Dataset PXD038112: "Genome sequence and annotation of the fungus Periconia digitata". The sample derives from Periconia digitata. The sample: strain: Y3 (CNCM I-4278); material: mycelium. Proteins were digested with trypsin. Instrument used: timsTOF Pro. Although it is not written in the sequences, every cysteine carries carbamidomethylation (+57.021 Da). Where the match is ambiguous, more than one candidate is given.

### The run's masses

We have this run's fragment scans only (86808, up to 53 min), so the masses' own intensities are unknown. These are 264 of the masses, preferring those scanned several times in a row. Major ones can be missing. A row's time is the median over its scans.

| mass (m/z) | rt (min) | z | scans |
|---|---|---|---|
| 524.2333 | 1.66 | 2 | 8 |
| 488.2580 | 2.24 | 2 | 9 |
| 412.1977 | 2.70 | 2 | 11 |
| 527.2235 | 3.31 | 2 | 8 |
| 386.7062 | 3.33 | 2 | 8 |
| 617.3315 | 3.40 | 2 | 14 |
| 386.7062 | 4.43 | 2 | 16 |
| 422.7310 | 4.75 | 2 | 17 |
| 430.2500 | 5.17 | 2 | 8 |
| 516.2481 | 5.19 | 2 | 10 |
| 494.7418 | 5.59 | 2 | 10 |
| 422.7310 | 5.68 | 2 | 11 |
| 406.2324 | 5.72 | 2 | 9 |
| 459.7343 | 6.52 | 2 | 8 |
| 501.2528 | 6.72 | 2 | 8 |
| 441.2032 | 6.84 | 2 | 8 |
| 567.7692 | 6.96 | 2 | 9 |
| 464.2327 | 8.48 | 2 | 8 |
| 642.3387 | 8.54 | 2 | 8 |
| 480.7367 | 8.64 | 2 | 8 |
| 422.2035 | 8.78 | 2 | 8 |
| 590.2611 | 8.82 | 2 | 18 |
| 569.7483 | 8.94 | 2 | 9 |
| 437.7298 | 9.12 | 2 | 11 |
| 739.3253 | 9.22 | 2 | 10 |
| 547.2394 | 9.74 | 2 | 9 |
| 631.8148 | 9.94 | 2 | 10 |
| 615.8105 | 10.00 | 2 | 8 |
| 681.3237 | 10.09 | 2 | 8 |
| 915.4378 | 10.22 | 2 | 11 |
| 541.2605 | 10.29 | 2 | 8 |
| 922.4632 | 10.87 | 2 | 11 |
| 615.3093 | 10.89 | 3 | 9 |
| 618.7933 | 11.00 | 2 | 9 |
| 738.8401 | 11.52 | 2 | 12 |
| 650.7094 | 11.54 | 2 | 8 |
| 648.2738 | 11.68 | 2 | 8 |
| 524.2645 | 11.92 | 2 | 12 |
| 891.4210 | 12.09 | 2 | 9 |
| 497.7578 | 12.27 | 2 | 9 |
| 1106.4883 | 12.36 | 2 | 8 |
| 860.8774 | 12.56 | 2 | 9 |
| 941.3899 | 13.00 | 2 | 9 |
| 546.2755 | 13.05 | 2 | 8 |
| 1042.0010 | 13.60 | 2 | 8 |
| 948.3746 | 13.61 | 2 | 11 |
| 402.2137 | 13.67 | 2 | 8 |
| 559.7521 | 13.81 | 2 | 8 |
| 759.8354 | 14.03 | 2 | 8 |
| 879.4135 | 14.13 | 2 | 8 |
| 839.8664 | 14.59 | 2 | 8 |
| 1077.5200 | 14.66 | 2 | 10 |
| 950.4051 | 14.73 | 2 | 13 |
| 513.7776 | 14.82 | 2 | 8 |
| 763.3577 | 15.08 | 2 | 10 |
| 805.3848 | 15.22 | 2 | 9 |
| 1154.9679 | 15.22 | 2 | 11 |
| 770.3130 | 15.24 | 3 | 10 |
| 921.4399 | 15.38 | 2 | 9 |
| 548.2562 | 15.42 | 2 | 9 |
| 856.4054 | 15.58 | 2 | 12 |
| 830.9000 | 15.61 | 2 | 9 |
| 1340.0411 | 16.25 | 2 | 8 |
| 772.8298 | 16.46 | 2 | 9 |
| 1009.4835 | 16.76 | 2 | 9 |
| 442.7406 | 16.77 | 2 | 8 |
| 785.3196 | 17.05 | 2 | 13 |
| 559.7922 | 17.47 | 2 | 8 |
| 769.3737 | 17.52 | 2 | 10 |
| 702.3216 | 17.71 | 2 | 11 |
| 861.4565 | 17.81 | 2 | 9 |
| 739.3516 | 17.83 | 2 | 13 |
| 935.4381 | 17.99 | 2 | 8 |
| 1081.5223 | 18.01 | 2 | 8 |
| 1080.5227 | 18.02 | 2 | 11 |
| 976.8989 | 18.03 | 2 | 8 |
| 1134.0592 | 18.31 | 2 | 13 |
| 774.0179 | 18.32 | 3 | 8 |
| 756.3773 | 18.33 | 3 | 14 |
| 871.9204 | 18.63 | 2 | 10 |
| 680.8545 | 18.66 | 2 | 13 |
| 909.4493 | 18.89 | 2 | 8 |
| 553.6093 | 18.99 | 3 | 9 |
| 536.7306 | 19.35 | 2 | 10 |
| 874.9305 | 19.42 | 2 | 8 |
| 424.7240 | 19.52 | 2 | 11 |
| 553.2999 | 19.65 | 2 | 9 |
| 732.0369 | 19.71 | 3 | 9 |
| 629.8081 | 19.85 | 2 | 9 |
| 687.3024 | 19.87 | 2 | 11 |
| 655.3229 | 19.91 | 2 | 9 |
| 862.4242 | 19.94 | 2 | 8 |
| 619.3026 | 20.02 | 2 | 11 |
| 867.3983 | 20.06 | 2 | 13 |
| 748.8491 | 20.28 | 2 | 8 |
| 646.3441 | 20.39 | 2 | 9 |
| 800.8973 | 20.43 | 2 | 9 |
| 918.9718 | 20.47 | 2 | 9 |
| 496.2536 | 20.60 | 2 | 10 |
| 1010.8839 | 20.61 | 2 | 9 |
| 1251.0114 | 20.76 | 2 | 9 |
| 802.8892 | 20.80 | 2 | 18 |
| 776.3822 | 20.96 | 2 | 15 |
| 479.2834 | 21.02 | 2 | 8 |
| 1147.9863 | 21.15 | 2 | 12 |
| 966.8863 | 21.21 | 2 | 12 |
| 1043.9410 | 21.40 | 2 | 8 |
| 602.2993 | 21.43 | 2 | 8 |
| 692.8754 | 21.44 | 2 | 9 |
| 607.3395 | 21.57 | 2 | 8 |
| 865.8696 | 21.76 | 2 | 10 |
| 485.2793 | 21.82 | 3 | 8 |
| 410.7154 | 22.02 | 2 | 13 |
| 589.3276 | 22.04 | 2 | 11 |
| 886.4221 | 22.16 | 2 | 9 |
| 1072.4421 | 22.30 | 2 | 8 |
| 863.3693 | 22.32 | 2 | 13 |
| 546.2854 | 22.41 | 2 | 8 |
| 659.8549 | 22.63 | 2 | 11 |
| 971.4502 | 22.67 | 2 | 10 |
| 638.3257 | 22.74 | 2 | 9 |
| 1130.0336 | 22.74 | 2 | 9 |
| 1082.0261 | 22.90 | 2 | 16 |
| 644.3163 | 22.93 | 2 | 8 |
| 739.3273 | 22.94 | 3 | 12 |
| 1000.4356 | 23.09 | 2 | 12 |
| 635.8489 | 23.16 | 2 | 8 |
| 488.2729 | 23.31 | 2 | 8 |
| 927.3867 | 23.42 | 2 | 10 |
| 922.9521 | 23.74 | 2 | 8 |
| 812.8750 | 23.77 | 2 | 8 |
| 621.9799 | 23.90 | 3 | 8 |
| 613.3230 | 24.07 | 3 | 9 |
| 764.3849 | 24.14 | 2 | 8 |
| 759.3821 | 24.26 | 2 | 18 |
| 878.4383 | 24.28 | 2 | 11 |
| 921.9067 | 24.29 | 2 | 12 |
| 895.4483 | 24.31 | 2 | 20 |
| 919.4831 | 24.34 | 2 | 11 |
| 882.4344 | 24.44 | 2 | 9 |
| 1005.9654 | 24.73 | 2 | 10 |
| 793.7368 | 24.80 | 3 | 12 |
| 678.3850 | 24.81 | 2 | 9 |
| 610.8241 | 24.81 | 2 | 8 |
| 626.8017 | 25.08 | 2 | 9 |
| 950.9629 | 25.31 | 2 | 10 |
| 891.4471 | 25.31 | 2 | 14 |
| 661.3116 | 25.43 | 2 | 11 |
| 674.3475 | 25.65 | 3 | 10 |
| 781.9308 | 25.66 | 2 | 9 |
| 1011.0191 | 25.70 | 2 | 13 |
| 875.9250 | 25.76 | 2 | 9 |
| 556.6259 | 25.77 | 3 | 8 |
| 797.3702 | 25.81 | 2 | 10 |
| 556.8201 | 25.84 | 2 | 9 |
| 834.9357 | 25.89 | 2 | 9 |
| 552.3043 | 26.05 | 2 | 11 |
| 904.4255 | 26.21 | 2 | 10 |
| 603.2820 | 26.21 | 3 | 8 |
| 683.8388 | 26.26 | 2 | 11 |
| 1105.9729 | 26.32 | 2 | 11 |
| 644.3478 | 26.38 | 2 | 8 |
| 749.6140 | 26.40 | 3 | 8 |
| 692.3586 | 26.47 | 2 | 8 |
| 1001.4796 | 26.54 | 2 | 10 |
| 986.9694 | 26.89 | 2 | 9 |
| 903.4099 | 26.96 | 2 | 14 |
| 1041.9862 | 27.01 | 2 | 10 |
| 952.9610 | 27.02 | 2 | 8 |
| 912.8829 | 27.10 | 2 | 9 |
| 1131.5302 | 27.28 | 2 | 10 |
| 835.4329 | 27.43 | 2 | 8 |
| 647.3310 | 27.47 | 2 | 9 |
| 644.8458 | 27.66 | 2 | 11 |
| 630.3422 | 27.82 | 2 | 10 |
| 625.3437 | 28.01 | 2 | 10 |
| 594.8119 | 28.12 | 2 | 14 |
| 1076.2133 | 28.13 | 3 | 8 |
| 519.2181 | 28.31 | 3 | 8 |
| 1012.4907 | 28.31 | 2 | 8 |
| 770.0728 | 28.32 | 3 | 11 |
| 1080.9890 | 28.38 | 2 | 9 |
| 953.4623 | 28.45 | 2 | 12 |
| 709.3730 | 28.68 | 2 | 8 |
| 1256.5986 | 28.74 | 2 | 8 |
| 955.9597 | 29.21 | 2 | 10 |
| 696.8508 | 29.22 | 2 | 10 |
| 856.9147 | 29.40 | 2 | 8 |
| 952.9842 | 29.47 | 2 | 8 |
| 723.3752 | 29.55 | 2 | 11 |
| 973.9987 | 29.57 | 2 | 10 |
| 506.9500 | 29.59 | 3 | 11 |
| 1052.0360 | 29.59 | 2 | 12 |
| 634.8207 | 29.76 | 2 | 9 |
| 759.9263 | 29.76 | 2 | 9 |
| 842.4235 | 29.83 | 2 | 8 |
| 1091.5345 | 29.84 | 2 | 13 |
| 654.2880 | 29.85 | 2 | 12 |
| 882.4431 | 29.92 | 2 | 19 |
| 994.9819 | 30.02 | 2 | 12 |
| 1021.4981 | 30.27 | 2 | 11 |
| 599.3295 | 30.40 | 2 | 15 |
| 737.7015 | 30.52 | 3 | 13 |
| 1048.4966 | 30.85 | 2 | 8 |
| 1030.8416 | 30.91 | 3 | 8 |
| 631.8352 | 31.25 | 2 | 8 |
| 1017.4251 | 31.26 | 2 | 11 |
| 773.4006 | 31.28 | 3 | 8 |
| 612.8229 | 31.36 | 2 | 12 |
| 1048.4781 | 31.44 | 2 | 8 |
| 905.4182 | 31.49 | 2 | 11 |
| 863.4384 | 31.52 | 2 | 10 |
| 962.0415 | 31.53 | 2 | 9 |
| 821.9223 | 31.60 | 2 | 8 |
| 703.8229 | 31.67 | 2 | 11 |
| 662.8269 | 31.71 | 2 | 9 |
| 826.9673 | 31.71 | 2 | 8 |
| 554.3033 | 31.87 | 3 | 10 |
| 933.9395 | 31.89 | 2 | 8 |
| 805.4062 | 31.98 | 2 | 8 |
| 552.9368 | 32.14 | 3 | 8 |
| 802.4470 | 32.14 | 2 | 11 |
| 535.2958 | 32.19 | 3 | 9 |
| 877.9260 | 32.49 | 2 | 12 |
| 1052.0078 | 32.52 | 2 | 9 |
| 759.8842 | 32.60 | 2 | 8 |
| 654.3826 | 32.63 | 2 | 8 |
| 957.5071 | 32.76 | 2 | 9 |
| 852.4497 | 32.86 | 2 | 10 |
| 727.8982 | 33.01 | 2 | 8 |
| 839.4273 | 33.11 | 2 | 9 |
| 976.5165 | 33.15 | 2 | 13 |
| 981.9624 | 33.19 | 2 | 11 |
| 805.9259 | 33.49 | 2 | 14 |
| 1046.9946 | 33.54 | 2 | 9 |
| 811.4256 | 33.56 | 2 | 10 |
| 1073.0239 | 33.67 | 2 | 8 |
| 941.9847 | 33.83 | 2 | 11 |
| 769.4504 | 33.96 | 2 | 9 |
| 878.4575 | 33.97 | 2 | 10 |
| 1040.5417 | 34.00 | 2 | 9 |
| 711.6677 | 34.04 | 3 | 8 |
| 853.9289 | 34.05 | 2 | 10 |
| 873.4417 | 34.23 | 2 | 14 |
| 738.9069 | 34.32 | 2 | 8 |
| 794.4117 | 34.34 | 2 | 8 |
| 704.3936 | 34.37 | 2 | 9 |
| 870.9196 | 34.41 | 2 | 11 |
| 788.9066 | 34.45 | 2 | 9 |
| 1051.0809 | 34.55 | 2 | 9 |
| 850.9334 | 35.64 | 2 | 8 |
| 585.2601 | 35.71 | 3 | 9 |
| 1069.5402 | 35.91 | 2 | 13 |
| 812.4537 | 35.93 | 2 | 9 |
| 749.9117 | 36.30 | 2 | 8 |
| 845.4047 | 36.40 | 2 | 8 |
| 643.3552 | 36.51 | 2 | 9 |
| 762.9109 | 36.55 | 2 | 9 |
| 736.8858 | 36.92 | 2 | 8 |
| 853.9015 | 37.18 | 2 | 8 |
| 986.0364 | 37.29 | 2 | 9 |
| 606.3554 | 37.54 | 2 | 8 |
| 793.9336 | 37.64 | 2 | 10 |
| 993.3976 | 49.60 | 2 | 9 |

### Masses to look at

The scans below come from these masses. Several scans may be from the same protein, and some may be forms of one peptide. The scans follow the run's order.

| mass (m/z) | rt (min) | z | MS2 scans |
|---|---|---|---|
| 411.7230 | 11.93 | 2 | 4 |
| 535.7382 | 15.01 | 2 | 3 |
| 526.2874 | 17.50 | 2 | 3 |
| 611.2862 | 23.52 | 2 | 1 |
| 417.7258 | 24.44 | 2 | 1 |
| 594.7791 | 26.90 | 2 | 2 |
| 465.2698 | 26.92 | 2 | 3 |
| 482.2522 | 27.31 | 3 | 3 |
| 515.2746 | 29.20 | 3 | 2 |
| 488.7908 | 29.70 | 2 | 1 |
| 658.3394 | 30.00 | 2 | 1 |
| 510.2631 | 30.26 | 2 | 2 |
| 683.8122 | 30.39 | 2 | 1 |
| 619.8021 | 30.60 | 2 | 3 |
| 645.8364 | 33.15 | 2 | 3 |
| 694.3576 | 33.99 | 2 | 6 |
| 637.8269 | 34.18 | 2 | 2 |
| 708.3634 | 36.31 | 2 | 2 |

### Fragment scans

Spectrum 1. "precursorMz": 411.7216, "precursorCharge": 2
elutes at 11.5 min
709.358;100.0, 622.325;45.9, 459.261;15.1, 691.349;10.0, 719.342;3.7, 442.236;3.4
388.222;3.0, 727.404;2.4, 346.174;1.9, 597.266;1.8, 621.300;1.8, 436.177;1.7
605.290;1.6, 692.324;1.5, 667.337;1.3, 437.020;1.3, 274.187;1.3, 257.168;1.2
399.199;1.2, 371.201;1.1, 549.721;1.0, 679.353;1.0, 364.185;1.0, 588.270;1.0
Annotation:
m/z 274.187: y2
m/z 346.174: b3-H2O
m/z 364.185: b3
m/z 371.201: y3-NH3
m/z 388.222: y3
m/z 436.177: int. SYAN
m/z 442.236: y4-NH3
m/z 459.261: y4
m/z 605.290: y5-NH3
m/z 622.325: y5
m/z 691.349: y6-H2O
m/z 692.324: y6-NH3
m/z 709.358: y6
Peptide matches: {"ISYANVR": 0.90}

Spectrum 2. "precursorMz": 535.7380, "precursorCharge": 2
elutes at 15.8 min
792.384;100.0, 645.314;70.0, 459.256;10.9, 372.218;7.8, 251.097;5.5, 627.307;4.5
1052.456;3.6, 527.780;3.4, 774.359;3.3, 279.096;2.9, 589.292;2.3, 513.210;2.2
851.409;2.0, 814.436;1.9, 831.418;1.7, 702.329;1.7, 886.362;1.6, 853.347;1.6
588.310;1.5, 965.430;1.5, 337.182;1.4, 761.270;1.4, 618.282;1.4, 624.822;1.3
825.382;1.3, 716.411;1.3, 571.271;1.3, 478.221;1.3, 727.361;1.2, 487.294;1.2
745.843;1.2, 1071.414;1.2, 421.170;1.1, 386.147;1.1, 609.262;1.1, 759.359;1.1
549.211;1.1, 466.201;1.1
Annotation:
m/z 251.097: a2
m/z 279.096: b2
m/z 372.218: y3
m/z 421.170: int. FGES
m/z 459.256: y4
m/z 478.221: y8²⁺
m/z 571.271: y5-NH3
m/z 588.310: y5
m/z 627.307: y6-H2O
m/z 645.314: y6
m/z 774.359: y7-H2O
m/z 792.384: y7
Peptide matches: {"DYFGESPQK": 0.99}

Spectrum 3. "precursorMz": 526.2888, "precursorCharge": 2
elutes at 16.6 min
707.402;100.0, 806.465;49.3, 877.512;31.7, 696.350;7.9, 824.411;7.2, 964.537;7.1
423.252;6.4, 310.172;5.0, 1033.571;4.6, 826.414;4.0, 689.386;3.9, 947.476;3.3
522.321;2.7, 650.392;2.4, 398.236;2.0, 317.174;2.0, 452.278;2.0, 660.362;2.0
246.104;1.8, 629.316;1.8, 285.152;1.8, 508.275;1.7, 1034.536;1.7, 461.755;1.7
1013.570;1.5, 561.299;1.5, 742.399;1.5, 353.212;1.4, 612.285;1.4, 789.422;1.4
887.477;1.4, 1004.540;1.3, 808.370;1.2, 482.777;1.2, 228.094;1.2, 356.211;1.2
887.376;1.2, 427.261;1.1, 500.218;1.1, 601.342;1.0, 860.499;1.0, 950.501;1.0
Annotation:
m/z 228.094: b3-H2O
m/z 246.104: b3
m/z 285.152: int. VGQ
m/z 310.172: y2
m/z 317.174: y5-NH3²⁺
m/z 398.236: int. GQVL
m/z 423.252: y3
m/z 482.777: y9²⁺
m/z 522.321: y4
m/z 612.285: b7-NH3
m/z 629.316: b7
m/z 650.392: y5
m/z 707.402: y6
m/z 742.399: b8
m/z 806.465: y7
m/z 877.512: y8
m/z 964.537: y9
Peptide matches: {"SSAVGQVLYK": 0.99}

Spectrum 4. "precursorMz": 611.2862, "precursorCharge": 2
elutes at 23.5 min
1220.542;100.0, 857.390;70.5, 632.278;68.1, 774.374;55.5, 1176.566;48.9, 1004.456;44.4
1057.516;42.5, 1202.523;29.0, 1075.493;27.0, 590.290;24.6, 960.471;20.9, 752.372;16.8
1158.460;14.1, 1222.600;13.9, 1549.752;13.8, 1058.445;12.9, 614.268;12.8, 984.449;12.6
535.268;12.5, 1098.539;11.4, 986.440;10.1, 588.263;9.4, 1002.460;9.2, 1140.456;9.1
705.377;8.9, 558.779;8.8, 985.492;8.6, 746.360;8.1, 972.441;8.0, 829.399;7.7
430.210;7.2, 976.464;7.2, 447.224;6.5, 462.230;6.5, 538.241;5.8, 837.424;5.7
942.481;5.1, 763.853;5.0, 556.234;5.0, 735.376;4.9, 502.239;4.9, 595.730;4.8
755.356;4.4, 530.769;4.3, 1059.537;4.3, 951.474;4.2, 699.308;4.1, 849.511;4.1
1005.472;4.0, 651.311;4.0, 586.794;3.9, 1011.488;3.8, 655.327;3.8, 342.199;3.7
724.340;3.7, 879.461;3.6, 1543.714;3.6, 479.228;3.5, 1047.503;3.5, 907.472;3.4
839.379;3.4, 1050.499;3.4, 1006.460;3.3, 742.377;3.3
Annotation:
m/z 590.290: y5
m/z 614.268: b5-H2O
m/z 632.278: b5
m/z 829.399: a7
m/z 839.379: b7-H2O
m/z 857.390: b7
m/z 976.464: a8
m/z 986.440: b8-H2O
m/z 1004.456: b8
m/z 1047.503: a9
m/z 1075.493: b9
Peptide matches: {"HVMTYPQFAQ": 0.75}

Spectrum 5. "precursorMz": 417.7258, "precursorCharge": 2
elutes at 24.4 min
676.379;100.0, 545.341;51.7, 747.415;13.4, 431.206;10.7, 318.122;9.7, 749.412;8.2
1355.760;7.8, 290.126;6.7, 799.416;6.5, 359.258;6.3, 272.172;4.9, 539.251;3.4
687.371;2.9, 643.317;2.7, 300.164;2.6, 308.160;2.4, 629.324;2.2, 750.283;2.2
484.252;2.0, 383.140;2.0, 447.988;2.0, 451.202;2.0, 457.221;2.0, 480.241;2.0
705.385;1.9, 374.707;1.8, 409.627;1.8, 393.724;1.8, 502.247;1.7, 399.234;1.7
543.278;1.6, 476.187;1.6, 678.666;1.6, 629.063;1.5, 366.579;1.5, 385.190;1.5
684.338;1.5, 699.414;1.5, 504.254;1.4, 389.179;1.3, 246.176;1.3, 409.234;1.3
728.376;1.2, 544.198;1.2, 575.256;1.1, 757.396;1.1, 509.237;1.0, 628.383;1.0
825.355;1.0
Annotation:
m/z 476.187: b4
m/z 502.247: int. AMWI
m/z 545.341: y4
m/z 676.379: y5
m/z 747.415: y6
Peptide matches: {"SAMWIVK": 0.95}

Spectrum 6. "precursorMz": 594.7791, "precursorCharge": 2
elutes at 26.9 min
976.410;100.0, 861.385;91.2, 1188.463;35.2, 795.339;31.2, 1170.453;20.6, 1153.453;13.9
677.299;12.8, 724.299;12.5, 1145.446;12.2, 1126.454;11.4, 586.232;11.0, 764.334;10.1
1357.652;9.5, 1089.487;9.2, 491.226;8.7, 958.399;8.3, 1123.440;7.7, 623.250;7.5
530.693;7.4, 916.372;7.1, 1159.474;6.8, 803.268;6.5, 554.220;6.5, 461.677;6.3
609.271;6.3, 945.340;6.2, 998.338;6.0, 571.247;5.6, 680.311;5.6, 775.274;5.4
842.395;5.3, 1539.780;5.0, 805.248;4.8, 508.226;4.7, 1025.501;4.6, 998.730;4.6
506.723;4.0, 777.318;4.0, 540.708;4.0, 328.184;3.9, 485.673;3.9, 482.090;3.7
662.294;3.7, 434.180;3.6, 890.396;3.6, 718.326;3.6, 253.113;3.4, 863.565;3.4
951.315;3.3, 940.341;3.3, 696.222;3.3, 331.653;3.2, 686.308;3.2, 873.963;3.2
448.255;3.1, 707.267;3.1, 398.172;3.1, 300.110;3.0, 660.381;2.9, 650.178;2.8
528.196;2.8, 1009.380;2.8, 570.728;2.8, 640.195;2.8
Annotation:
m/z 253.113: y2
m/z 328.184: b3
m/z 491.226: y4
m/z 508.226: int. PSWH
m/z 609.271: int. PSWHT
m/z 677.299: y5
m/z 680.311: int. PSWHTA
m/z 764.334: y6
m/z 861.385: y7
m/z 958.399: y8-H2O
m/z 976.410: y8
m/z 1089.487: y9
Peptide matches: {"VLDPSWHTAY": 0.99}

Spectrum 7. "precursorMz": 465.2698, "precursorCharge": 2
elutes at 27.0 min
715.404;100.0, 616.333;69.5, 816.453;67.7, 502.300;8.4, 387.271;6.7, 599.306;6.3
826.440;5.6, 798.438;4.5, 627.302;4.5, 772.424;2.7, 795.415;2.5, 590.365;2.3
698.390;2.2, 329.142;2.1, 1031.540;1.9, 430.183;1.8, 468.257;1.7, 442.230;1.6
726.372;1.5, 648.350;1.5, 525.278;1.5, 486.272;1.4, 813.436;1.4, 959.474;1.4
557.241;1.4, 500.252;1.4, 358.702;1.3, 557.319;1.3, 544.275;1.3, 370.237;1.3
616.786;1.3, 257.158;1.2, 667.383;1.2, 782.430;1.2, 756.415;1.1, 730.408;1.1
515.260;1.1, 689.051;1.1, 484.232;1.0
Annotation:
m/z 257.158: y2-NH3
m/z 329.142: int. VND
m/z 370.237: y3-NH3
m/z 387.271: y3
m/z 442.230: int. VNDL
m/z 502.300: y4
m/z 599.306: y5-NH3
m/z 616.333: y5
m/z 698.390: y6-NH3
m/z 715.404: y6
m/z 798.438: y7-H2O
m/z 816.453: y7
Peptide matches: {"LTVNDLVR": 0.99}

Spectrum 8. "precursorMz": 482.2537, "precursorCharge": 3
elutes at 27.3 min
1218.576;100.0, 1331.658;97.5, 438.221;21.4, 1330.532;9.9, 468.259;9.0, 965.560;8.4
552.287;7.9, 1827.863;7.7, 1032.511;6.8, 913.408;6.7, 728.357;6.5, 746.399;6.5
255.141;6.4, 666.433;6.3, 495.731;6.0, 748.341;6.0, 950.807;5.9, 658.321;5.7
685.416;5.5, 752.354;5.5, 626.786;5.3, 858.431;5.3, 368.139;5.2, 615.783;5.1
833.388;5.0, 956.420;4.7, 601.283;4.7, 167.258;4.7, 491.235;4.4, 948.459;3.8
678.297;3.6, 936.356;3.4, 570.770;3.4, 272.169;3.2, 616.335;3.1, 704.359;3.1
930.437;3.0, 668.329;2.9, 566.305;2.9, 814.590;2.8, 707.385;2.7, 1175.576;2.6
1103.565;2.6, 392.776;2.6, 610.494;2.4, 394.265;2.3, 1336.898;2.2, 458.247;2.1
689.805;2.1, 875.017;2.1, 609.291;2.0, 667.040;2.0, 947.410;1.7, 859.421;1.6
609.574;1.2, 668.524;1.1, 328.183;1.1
Annotation:
m/z 255.141: y2-NH3
m/z 272.169: y2
m/z 438.221: y7²⁺
m/z 458.247: int. FGRP
m/z 468.259: y4-NH3
m/z 601.283: y10-NH3²⁺
m/z 746.399: y6
m/z 1218.576: y10
m/z 1331.658: y11
Peptide matches: {"ILDLDENFGRPR": 0.99}

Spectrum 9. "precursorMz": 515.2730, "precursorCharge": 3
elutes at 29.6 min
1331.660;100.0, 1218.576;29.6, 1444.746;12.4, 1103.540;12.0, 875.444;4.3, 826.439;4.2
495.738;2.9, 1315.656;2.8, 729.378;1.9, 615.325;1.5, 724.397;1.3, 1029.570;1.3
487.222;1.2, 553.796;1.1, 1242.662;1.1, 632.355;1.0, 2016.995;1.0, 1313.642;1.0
Annotation:
m/z 487.222: y8-NH3²⁺
m/z 495.738: y8²⁺
m/z 615.325: y5-NH3
m/z 632.355: y5
m/z 729.378: y6-NH3
m/z 875.444: y7
m/z 1103.540: y9
m/z 1218.576: y10
m/z 1313.642: y11-H2O
m/z 1331.660: y11
m/z 1444.746: y12
Peptide matches: {"VILDLDENFGRPR": 0.99}

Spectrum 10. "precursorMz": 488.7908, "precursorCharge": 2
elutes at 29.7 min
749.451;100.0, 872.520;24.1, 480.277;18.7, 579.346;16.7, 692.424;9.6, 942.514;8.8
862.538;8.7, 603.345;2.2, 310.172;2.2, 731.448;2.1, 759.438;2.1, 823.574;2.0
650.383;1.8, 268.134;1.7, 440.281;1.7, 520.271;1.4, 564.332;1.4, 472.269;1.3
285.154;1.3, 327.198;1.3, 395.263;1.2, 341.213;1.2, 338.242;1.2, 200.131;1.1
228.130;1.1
Annotation:
m/z 228.130: b2
m/z 268.134: b3-NH3
m/z 285.154: b3
m/z 310.172: y2
m/z 327.198: int. GLVG
m/z 480.277: y4
m/z 579.346: y5
m/z 650.383: b7-NH3
m/z 692.424: y6
m/z 749.451: y7
m/z 862.538: y8
Peptide matches: {"NLGLVGLYK": 0.99}

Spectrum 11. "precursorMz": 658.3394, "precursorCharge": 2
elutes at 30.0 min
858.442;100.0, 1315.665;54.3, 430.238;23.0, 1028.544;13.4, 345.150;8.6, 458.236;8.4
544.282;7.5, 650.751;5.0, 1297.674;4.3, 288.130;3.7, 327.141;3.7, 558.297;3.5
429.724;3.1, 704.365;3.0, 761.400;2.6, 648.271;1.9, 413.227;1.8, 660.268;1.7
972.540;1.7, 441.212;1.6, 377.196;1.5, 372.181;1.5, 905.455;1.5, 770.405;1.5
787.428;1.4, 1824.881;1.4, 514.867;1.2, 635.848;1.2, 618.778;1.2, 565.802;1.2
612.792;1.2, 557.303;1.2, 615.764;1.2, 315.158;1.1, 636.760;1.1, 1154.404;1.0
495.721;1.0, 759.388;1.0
Annotation:
m/z 288.130: b2
m/z 315.158: y3
m/z 327.141: b3-H2O
m/z 345.150: b3
m/z 429.724: y9²⁺
m/z 458.236: b4
m/z 544.282: int. PGFGGK
m/z 557.303: y6
m/z 704.365: y7
m/z 759.388: b7
m/z 761.400: y8
m/z 858.442: y9
m/z 1028.544: y11
m/z 1315.665: p
Peptide matches: {"WTGIPGFGGKPQA": 0.99}

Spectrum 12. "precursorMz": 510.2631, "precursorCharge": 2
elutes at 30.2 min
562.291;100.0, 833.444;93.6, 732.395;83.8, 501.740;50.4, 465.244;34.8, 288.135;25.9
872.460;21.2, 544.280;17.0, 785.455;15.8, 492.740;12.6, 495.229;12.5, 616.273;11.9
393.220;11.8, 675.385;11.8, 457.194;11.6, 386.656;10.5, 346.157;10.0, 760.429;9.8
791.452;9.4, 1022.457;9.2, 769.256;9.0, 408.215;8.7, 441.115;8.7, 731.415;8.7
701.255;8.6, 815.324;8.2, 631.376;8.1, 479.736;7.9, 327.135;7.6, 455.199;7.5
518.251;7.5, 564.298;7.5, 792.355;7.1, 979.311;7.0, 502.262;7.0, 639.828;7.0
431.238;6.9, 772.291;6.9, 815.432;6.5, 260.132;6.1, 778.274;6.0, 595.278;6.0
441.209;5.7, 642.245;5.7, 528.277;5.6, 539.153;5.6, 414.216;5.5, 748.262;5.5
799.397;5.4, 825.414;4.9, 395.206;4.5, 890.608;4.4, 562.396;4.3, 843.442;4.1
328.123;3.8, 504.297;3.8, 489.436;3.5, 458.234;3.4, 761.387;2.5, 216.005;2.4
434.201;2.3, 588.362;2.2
Relative to scan 11, this peptide measures about 296.15 Da lighter. Shared peaks include that scan's b2 and b4. Moved by the same mass: that scan's y7 to 408.215 (y4 here), y8 to 465.244 (y5 here), y9 to 562.291 (y6 here), y11 to 732.395 (y8 here).
Annotation:
m/z 260.132: a2
m/z 288.135: b2
m/z 408.215: y4
m/z 458.234: b4
m/z 465.244: y5
m/z 562.291: y6
m/z 675.385: y7
m/z 732.395: y8
m/z 815.432: y9-H2O
m/z 833.444: y9
Peptide matches: {"WTGIPGFGGK": 0.99}

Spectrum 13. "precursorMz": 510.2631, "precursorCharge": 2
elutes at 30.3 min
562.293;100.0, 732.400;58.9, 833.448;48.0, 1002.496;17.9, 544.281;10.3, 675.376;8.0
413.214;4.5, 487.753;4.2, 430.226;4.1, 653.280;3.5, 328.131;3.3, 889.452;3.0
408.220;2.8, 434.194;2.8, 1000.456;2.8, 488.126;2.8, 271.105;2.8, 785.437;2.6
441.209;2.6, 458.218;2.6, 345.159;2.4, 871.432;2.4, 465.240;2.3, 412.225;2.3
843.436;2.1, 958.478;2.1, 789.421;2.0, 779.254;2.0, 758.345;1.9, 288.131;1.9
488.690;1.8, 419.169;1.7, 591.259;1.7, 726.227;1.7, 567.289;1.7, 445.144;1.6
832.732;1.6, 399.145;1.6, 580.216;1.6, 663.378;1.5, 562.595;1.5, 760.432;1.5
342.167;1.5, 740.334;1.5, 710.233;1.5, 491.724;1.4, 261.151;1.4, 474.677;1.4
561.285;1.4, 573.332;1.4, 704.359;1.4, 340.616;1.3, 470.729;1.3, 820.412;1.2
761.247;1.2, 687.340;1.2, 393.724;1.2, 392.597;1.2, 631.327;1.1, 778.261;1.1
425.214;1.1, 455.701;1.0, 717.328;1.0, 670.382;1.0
Same precursor as scan 12 and at about the same time. The peaks in common include that scan's b2, y4, y5, y6, y7, y8 and y9.
Annotation:
m/z 261.151: y3
m/z 288.131: b2
m/z 345.159: b3
m/z 408.220: y4
m/z 465.240: y5
m/z 562.293: y6
m/z 675.376: y7
m/z 732.400: y8
m/z 833.448: y9
Peptide matches: {"WTGIPGFGGK": 0.99}

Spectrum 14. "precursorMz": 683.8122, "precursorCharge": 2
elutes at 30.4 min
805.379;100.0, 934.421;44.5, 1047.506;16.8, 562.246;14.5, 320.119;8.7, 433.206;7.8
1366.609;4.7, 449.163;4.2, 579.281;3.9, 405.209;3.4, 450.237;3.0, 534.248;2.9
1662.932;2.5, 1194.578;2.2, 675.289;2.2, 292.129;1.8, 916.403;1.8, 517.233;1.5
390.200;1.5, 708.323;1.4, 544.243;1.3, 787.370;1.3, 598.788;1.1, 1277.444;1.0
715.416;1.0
Annotation:
m/z 292.129: a3
m/z 320.119: b3
m/z 390.200: int. FIE
m/z 405.209: a4
m/z 433.206: b4
m/z 450.237: y3
m/z 534.248: a5
m/z 544.243: b5-H2O
m/z 562.246: b5
m/z 579.281: y4
m/z 675.289: p-NH3²⁺
m/z 708.323: y5
m/z 787.370: y6-H2O
m/z 805.379: y6
m/z 916.403: y7-H2O
m/z 934.421: y7
m/z 1047.506: y8
m/z 1194.578: y9
m/z 1366.609: p
Peptide matches: {"DGFIEPEEFQR": 0.99}

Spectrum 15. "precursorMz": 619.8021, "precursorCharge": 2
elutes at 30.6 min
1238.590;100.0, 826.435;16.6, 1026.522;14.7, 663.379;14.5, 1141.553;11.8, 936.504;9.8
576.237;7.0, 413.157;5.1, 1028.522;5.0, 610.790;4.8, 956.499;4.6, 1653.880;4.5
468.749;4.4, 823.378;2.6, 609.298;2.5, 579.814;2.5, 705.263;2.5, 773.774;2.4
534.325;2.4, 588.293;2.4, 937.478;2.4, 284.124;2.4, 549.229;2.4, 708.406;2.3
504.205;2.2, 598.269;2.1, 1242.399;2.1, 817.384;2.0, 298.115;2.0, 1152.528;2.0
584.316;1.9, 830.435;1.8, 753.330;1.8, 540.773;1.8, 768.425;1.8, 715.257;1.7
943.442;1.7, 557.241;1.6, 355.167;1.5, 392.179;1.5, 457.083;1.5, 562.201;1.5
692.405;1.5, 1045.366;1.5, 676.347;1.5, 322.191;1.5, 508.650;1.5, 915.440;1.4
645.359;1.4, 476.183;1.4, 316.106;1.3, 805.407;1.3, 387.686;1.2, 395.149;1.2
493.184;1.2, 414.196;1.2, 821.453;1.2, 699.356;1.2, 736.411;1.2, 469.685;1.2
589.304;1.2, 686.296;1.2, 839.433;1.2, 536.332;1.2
Annotation:
m/z 284.124: b3
m/z 322.191: y2
m/z 392.179: int. YEV
m/z 395.149: b4-H2O
m/z 576.237: b5
m/z 610.790: p-H2O²⁺
m/z 645.359: y5-H2O
m/z 663.379: y5
m/z 705.263: b6
m/z 826.435: y6
m/z 937.478: y7-H2O
m/z 1026.522: y8
m/z 1141.553: y9
Peptide matches: {"PDAEYEVIFR": 0.99}

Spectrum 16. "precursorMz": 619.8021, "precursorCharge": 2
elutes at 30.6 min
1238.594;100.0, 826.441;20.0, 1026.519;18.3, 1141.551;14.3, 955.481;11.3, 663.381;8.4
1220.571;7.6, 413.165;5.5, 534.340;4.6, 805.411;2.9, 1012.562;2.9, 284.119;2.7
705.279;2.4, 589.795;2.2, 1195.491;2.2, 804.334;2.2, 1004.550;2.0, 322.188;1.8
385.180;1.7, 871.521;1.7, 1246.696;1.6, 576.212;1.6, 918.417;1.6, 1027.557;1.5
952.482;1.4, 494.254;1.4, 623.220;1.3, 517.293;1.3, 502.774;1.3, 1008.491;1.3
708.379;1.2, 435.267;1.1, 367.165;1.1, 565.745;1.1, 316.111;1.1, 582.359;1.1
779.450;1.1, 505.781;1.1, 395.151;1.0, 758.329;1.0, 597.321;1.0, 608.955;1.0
Same precursor as scan 15 and at about the same time. Recurring here: scan 15's b3, b6, y2, y5, y6, y8 and y9.
Annotation:
m/z 284.119: b3
m/z 316.111: int. DAE
m/z 322.188: y2
m/z 395.151: b4-H2O
m/z 413.165: b4
m/z 435.267: y3
m/z 534.340: y4
m/z 663.381: y5
m/z 705.279: b6
m/z 804.334: b7
m/z 826.441: y6
m/z 955.481: y7
m/z 1026.519: y8
m/z 1141.551: y9
m/z 1238.594: p
Peptide matches: {"PDAEYEVIFR": 0.99}

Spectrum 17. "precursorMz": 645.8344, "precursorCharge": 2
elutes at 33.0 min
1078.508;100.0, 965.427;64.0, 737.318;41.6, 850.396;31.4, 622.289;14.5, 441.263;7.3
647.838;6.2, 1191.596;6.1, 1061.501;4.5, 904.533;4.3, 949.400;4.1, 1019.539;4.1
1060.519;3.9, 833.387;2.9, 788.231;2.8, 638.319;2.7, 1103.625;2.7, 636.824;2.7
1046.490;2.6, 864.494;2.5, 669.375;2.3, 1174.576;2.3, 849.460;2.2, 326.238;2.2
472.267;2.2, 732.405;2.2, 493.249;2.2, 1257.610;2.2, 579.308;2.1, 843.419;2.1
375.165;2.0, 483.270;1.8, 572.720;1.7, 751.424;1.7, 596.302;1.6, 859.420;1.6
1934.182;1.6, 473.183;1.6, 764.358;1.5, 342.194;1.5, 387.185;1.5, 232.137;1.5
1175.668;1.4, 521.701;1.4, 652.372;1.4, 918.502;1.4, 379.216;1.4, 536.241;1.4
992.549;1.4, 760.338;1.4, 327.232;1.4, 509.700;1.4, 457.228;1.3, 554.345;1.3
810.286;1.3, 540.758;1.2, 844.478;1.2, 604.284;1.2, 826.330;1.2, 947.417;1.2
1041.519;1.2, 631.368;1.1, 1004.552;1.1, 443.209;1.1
Relative to scan 9, the neutral mass is about 253.14 Da lighter. Shifted by that mass: scan 9's y5 to 379.216 (y3 here), y7 to 622.289 (y5 here), y9 to 850.396 (y7 here), y10 to 965.427 (y8 here), y11 to 1078.508 (y9 here).
Annotation:
m/z 232.137: y2
m/z 326.238: b3
m/z 379.216: y3
m/z 441.263: b4
m/z 457.228: int. LDLD
m/z 473.183: int. DLDE
m/z 493.249: y4
m/z 554.345: b5
m/z 596.302: y10²⁺
m/z 604.284: y5-H2O
m/z 622.289: y5
m/z 636.824: p-H2O²⁺
m/z 669.375: b6
m/z 737.318: y6
m/z 833.387: y7-NH3
m/z 850.396: y7
m/z 947.417: y8-H2O
m/z 965.427: y8
m/z 1041.519: b9-H2O
m/z 1060.519: y9-H2O
m/z 1061.501: y9-NH3
m/z 1078.508: y9
m/z 1174.576: y10-NH3
m/z 1191.596: y10
Peptide matches: {"VILDLDENFGR": 0.99}

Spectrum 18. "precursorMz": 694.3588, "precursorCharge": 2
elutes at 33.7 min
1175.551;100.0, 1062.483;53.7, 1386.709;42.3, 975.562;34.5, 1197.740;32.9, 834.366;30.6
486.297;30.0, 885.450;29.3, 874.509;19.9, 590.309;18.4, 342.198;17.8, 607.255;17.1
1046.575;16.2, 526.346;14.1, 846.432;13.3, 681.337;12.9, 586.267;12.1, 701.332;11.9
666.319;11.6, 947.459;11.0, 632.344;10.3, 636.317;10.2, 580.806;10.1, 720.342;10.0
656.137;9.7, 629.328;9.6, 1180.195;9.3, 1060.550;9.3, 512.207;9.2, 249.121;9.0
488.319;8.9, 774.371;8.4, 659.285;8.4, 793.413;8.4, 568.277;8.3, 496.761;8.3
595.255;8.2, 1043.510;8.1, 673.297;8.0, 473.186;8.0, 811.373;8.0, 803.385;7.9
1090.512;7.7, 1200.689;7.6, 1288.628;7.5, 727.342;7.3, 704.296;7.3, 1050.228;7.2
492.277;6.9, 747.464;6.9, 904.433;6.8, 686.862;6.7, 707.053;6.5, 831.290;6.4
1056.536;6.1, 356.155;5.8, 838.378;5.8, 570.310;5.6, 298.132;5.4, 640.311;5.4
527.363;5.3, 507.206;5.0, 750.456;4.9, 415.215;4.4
Relative to scan 17, the neutral mass is about 97.05 Da heavier. Shifted by that mass: scan 17's y4 to 590.309 (y5 here), y6 to 834.366 (y7 here), y7 to 947.459 (y8 here), y8 to 1062.483 (y9 here), y9 to 1175.551 (y10 here).
Annotation:
m/z 342.198: int. ILD
m/z 473.186: int. DLDE
m/z 590.309: y5
m/z 636.317: y11-NH3²⁺
m/z 701.332: y6-H2O
m/z 834.366: y7
m/z 947.459: y8
m/z 1062.483: y9
m/z 1175.551: y10
m/z 1288.628: y11
Peptide matches: {"VILDLDENFGRP": 0.99}

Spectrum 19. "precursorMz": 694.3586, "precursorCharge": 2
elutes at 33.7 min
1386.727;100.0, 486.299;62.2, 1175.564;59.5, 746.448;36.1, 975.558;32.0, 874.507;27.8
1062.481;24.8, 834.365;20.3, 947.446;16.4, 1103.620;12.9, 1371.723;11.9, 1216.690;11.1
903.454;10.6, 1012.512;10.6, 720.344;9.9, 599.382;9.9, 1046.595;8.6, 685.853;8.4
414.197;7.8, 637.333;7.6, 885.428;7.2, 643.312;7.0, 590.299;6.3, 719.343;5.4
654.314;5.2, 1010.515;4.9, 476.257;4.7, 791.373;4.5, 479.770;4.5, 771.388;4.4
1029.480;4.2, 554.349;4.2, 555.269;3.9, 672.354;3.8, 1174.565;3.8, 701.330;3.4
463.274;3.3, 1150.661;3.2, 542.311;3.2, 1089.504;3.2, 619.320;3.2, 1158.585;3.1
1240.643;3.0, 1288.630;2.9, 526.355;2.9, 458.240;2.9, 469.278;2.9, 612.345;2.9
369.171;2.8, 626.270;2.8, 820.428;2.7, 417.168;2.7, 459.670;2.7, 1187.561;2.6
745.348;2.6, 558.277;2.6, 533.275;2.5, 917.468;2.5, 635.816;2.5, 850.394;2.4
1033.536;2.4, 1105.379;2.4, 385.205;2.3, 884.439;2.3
Same precursor as scan 18 and at about the same time. Recurring here: that scan's y5, y7, y8, y9, y10 and y11.
Annotation:
m/z 476.257: y4
m/z 526.355: a5
m/z 554.349: b5
m/z 590.299: y5
m/z 635.816: y11-H2O²⁺
m/z 685.853: p-NH3²⁺
m/z 701.330: y6-H2O
m/z 719.343: y6
m/z 834.365: y7
m/z 947.446: y8
m/z 1062.481: y9
m/z 1175.564: y10
m/z 1288.630: y11
Peptide matches: {"VILDLDENFGRP": 0.99}

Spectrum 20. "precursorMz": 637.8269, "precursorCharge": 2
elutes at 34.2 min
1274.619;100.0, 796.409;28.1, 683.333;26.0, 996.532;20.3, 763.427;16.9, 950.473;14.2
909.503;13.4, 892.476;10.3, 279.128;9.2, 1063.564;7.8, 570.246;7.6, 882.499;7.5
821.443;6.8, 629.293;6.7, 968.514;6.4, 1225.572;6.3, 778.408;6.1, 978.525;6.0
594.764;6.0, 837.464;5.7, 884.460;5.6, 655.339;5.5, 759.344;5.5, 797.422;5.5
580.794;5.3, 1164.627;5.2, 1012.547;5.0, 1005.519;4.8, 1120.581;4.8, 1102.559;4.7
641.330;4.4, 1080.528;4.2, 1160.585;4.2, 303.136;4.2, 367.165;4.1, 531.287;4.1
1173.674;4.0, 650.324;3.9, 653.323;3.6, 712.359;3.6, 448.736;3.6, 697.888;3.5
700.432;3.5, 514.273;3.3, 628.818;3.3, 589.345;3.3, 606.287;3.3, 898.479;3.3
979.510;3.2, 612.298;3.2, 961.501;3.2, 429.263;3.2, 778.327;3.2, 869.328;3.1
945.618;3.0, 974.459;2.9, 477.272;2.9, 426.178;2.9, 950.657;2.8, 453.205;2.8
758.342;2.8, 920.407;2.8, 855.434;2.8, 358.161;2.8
Annotation: no ion series assigned
Peptide matches: no reliable match

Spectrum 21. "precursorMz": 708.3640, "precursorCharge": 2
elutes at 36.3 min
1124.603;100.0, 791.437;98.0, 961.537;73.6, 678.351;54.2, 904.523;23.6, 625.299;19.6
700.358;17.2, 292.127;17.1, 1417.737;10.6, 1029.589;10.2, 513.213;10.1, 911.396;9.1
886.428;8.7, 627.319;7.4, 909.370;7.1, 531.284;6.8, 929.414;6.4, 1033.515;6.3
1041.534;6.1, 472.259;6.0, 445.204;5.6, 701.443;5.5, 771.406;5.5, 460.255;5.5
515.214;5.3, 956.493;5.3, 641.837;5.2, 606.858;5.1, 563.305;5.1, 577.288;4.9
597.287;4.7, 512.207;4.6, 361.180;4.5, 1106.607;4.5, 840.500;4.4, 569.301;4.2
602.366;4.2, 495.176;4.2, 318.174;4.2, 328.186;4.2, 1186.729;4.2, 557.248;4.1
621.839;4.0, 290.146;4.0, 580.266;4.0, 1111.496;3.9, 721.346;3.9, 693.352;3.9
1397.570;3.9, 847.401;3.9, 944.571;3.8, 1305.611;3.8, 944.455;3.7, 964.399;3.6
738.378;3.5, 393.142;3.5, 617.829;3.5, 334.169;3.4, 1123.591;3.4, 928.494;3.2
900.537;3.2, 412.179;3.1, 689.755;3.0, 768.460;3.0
Annotation:
m/z 290.146: y2
m/z 292.127: b2
m/z 361.180: y3
m/z 460.255: y4
m/z 495.176: b4-NH3
m/z 512.207: b4
m/z 531.284: y5
m/z 617.829: y11-H2O²⁺
m/z 625.299: b5
m/z 678.351: y6
m/z 721.346: b6-NH3
m/z 738.378: b6
m/z 791.437: y7
m/z 904.523: y8
m/z 956.493: b8
m/z 961.537: y9
m/z 1106.607: y10-H2O
m/z 1124.603: y10
Peptide matches: {"YQYGILFAVADR": 0.99}

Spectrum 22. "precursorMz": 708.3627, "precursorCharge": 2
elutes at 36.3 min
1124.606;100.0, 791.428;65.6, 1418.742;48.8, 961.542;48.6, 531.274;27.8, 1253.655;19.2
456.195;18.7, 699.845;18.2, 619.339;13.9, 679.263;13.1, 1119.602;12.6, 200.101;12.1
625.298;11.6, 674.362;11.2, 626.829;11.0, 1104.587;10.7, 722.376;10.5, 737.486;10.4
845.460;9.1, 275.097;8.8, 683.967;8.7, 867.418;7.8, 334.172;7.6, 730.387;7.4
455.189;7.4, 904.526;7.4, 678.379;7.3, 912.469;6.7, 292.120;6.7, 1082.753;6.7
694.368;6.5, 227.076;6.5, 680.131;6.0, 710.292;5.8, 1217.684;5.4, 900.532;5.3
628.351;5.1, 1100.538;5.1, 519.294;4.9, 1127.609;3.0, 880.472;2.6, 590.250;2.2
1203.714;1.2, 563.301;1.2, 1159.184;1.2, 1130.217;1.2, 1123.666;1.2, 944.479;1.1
Same precursor as scan 21 and at about the same time. Recurring here: that scan's b5, y7, y8, y9 and y10.
Annotation:
m/z 334.172: int. YGI
m/z 455.189: b3
m/z 625.298: b5
m/z 626.829: y11²⁺
m/z 699.845: p-NH3²⁺
m/z 791.428: y7
m/z 904.526: y8
m/z 961.542: y9
m/z 1124.606: y10
Peptide matches: {"YQYGILFAVADR": 0.90}

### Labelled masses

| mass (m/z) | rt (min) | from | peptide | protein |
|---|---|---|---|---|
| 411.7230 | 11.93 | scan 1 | ISYANVR | Mitochondrial aspartate-glutamate transporter AGC1 (A0A9W4UGH8) |
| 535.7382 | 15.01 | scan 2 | DYFGESPQK | Mitochondrial aspartate-glutamate transporter AGC1 (A0A9W4UGH8) |
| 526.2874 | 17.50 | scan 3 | SSAVGQVLYK | Mitochondrial aspartate-glutamate transporter AGC1 (A0A9W4UGH8) |
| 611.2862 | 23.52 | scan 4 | HVMTYPQFAQ (uncertain) | Mitochondrial aspartate-glutamate transporter AGC1 (A0A9W4UGH8), if the peptide is right |
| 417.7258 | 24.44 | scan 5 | SAMWIVK | Mitochondrial aspartate-glutamate transporter AGC1 (A0A9W4UGH8) |
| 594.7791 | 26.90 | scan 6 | VLDPSWHTAY | Mitochondrial aspartate-glutamate transporter AGC1 (A0A9W4UGH8) |
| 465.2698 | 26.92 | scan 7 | LTVNDLVR | Mitochondrial aspartate-glutamate transporter AGC1 (A0A9W4UGH8) |
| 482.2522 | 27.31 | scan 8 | ILDLDENFGRPR | Mitochondrial aspartate-glutamate transporter AGC1 (A0A9W4UGH8) |
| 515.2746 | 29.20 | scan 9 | VILDLDENFGRPR | Mitochondrial aspartate-glutamate transporter AGC1 (A0A9W4UGH8) |
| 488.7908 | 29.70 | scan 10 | NLGLVGLYK | Mitochondrial aspartate-glutamate transporter AGC1 (A0A9W4UGH8) |
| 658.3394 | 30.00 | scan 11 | WTGIPGFGGKPQA | Mitochondrial aspartate-glutamate transporter AGC1 (A0A9W4UGH8) |
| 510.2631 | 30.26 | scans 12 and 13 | WTGIPGFGGK | Mitochondrial aspartate-glutamate transporter AGC1 (A0A9W4UGH8) |
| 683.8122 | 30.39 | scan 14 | DGFIEPEEFQR | Mitochondrial aspartate-glutamate transporter AGC1 (A0A9W4UGH8) |
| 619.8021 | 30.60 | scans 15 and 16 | PDAEYEVIFR | Mitochondrial aspartate-glutamate transporter AGC1 (A0A9W4UGH8) |
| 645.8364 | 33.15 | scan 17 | VILDLDENFGR | Mitochondrial aspartate-glutamate transporter AGC1 (A0A9W4UGH8) |
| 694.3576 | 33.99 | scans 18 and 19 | VILDLDENFGRP | Mitochondrial aspartate-glutamate transporter AGC1 (A0A9W4UGH8) |
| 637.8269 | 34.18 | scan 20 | unknown | - |
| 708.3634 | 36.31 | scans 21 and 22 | YQYGILFAVADR | Mitochondrial aspartate-glutamate transporter AGC1 (A0A9W4UGH8) |

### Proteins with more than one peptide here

- Scans 1, 2, 3, 5, 6, 7, 8, 9, 10, 11, 12, 13, 14, 15, 16, 17, 18, 19, 21 and 22: 16 peptides of Mitochondrial aspartate-glutamate transporter AGC1 (PDIGIT_LOCUS9158, A0A9W4UGH8). These scans cover residues 174-185, 206-215, 294-304, 334-340, 415-424, 485-494, 531-538, 596-611, 637-645, 775-787 and 794-806 of its 806 residues. Scan 4 may belong here too.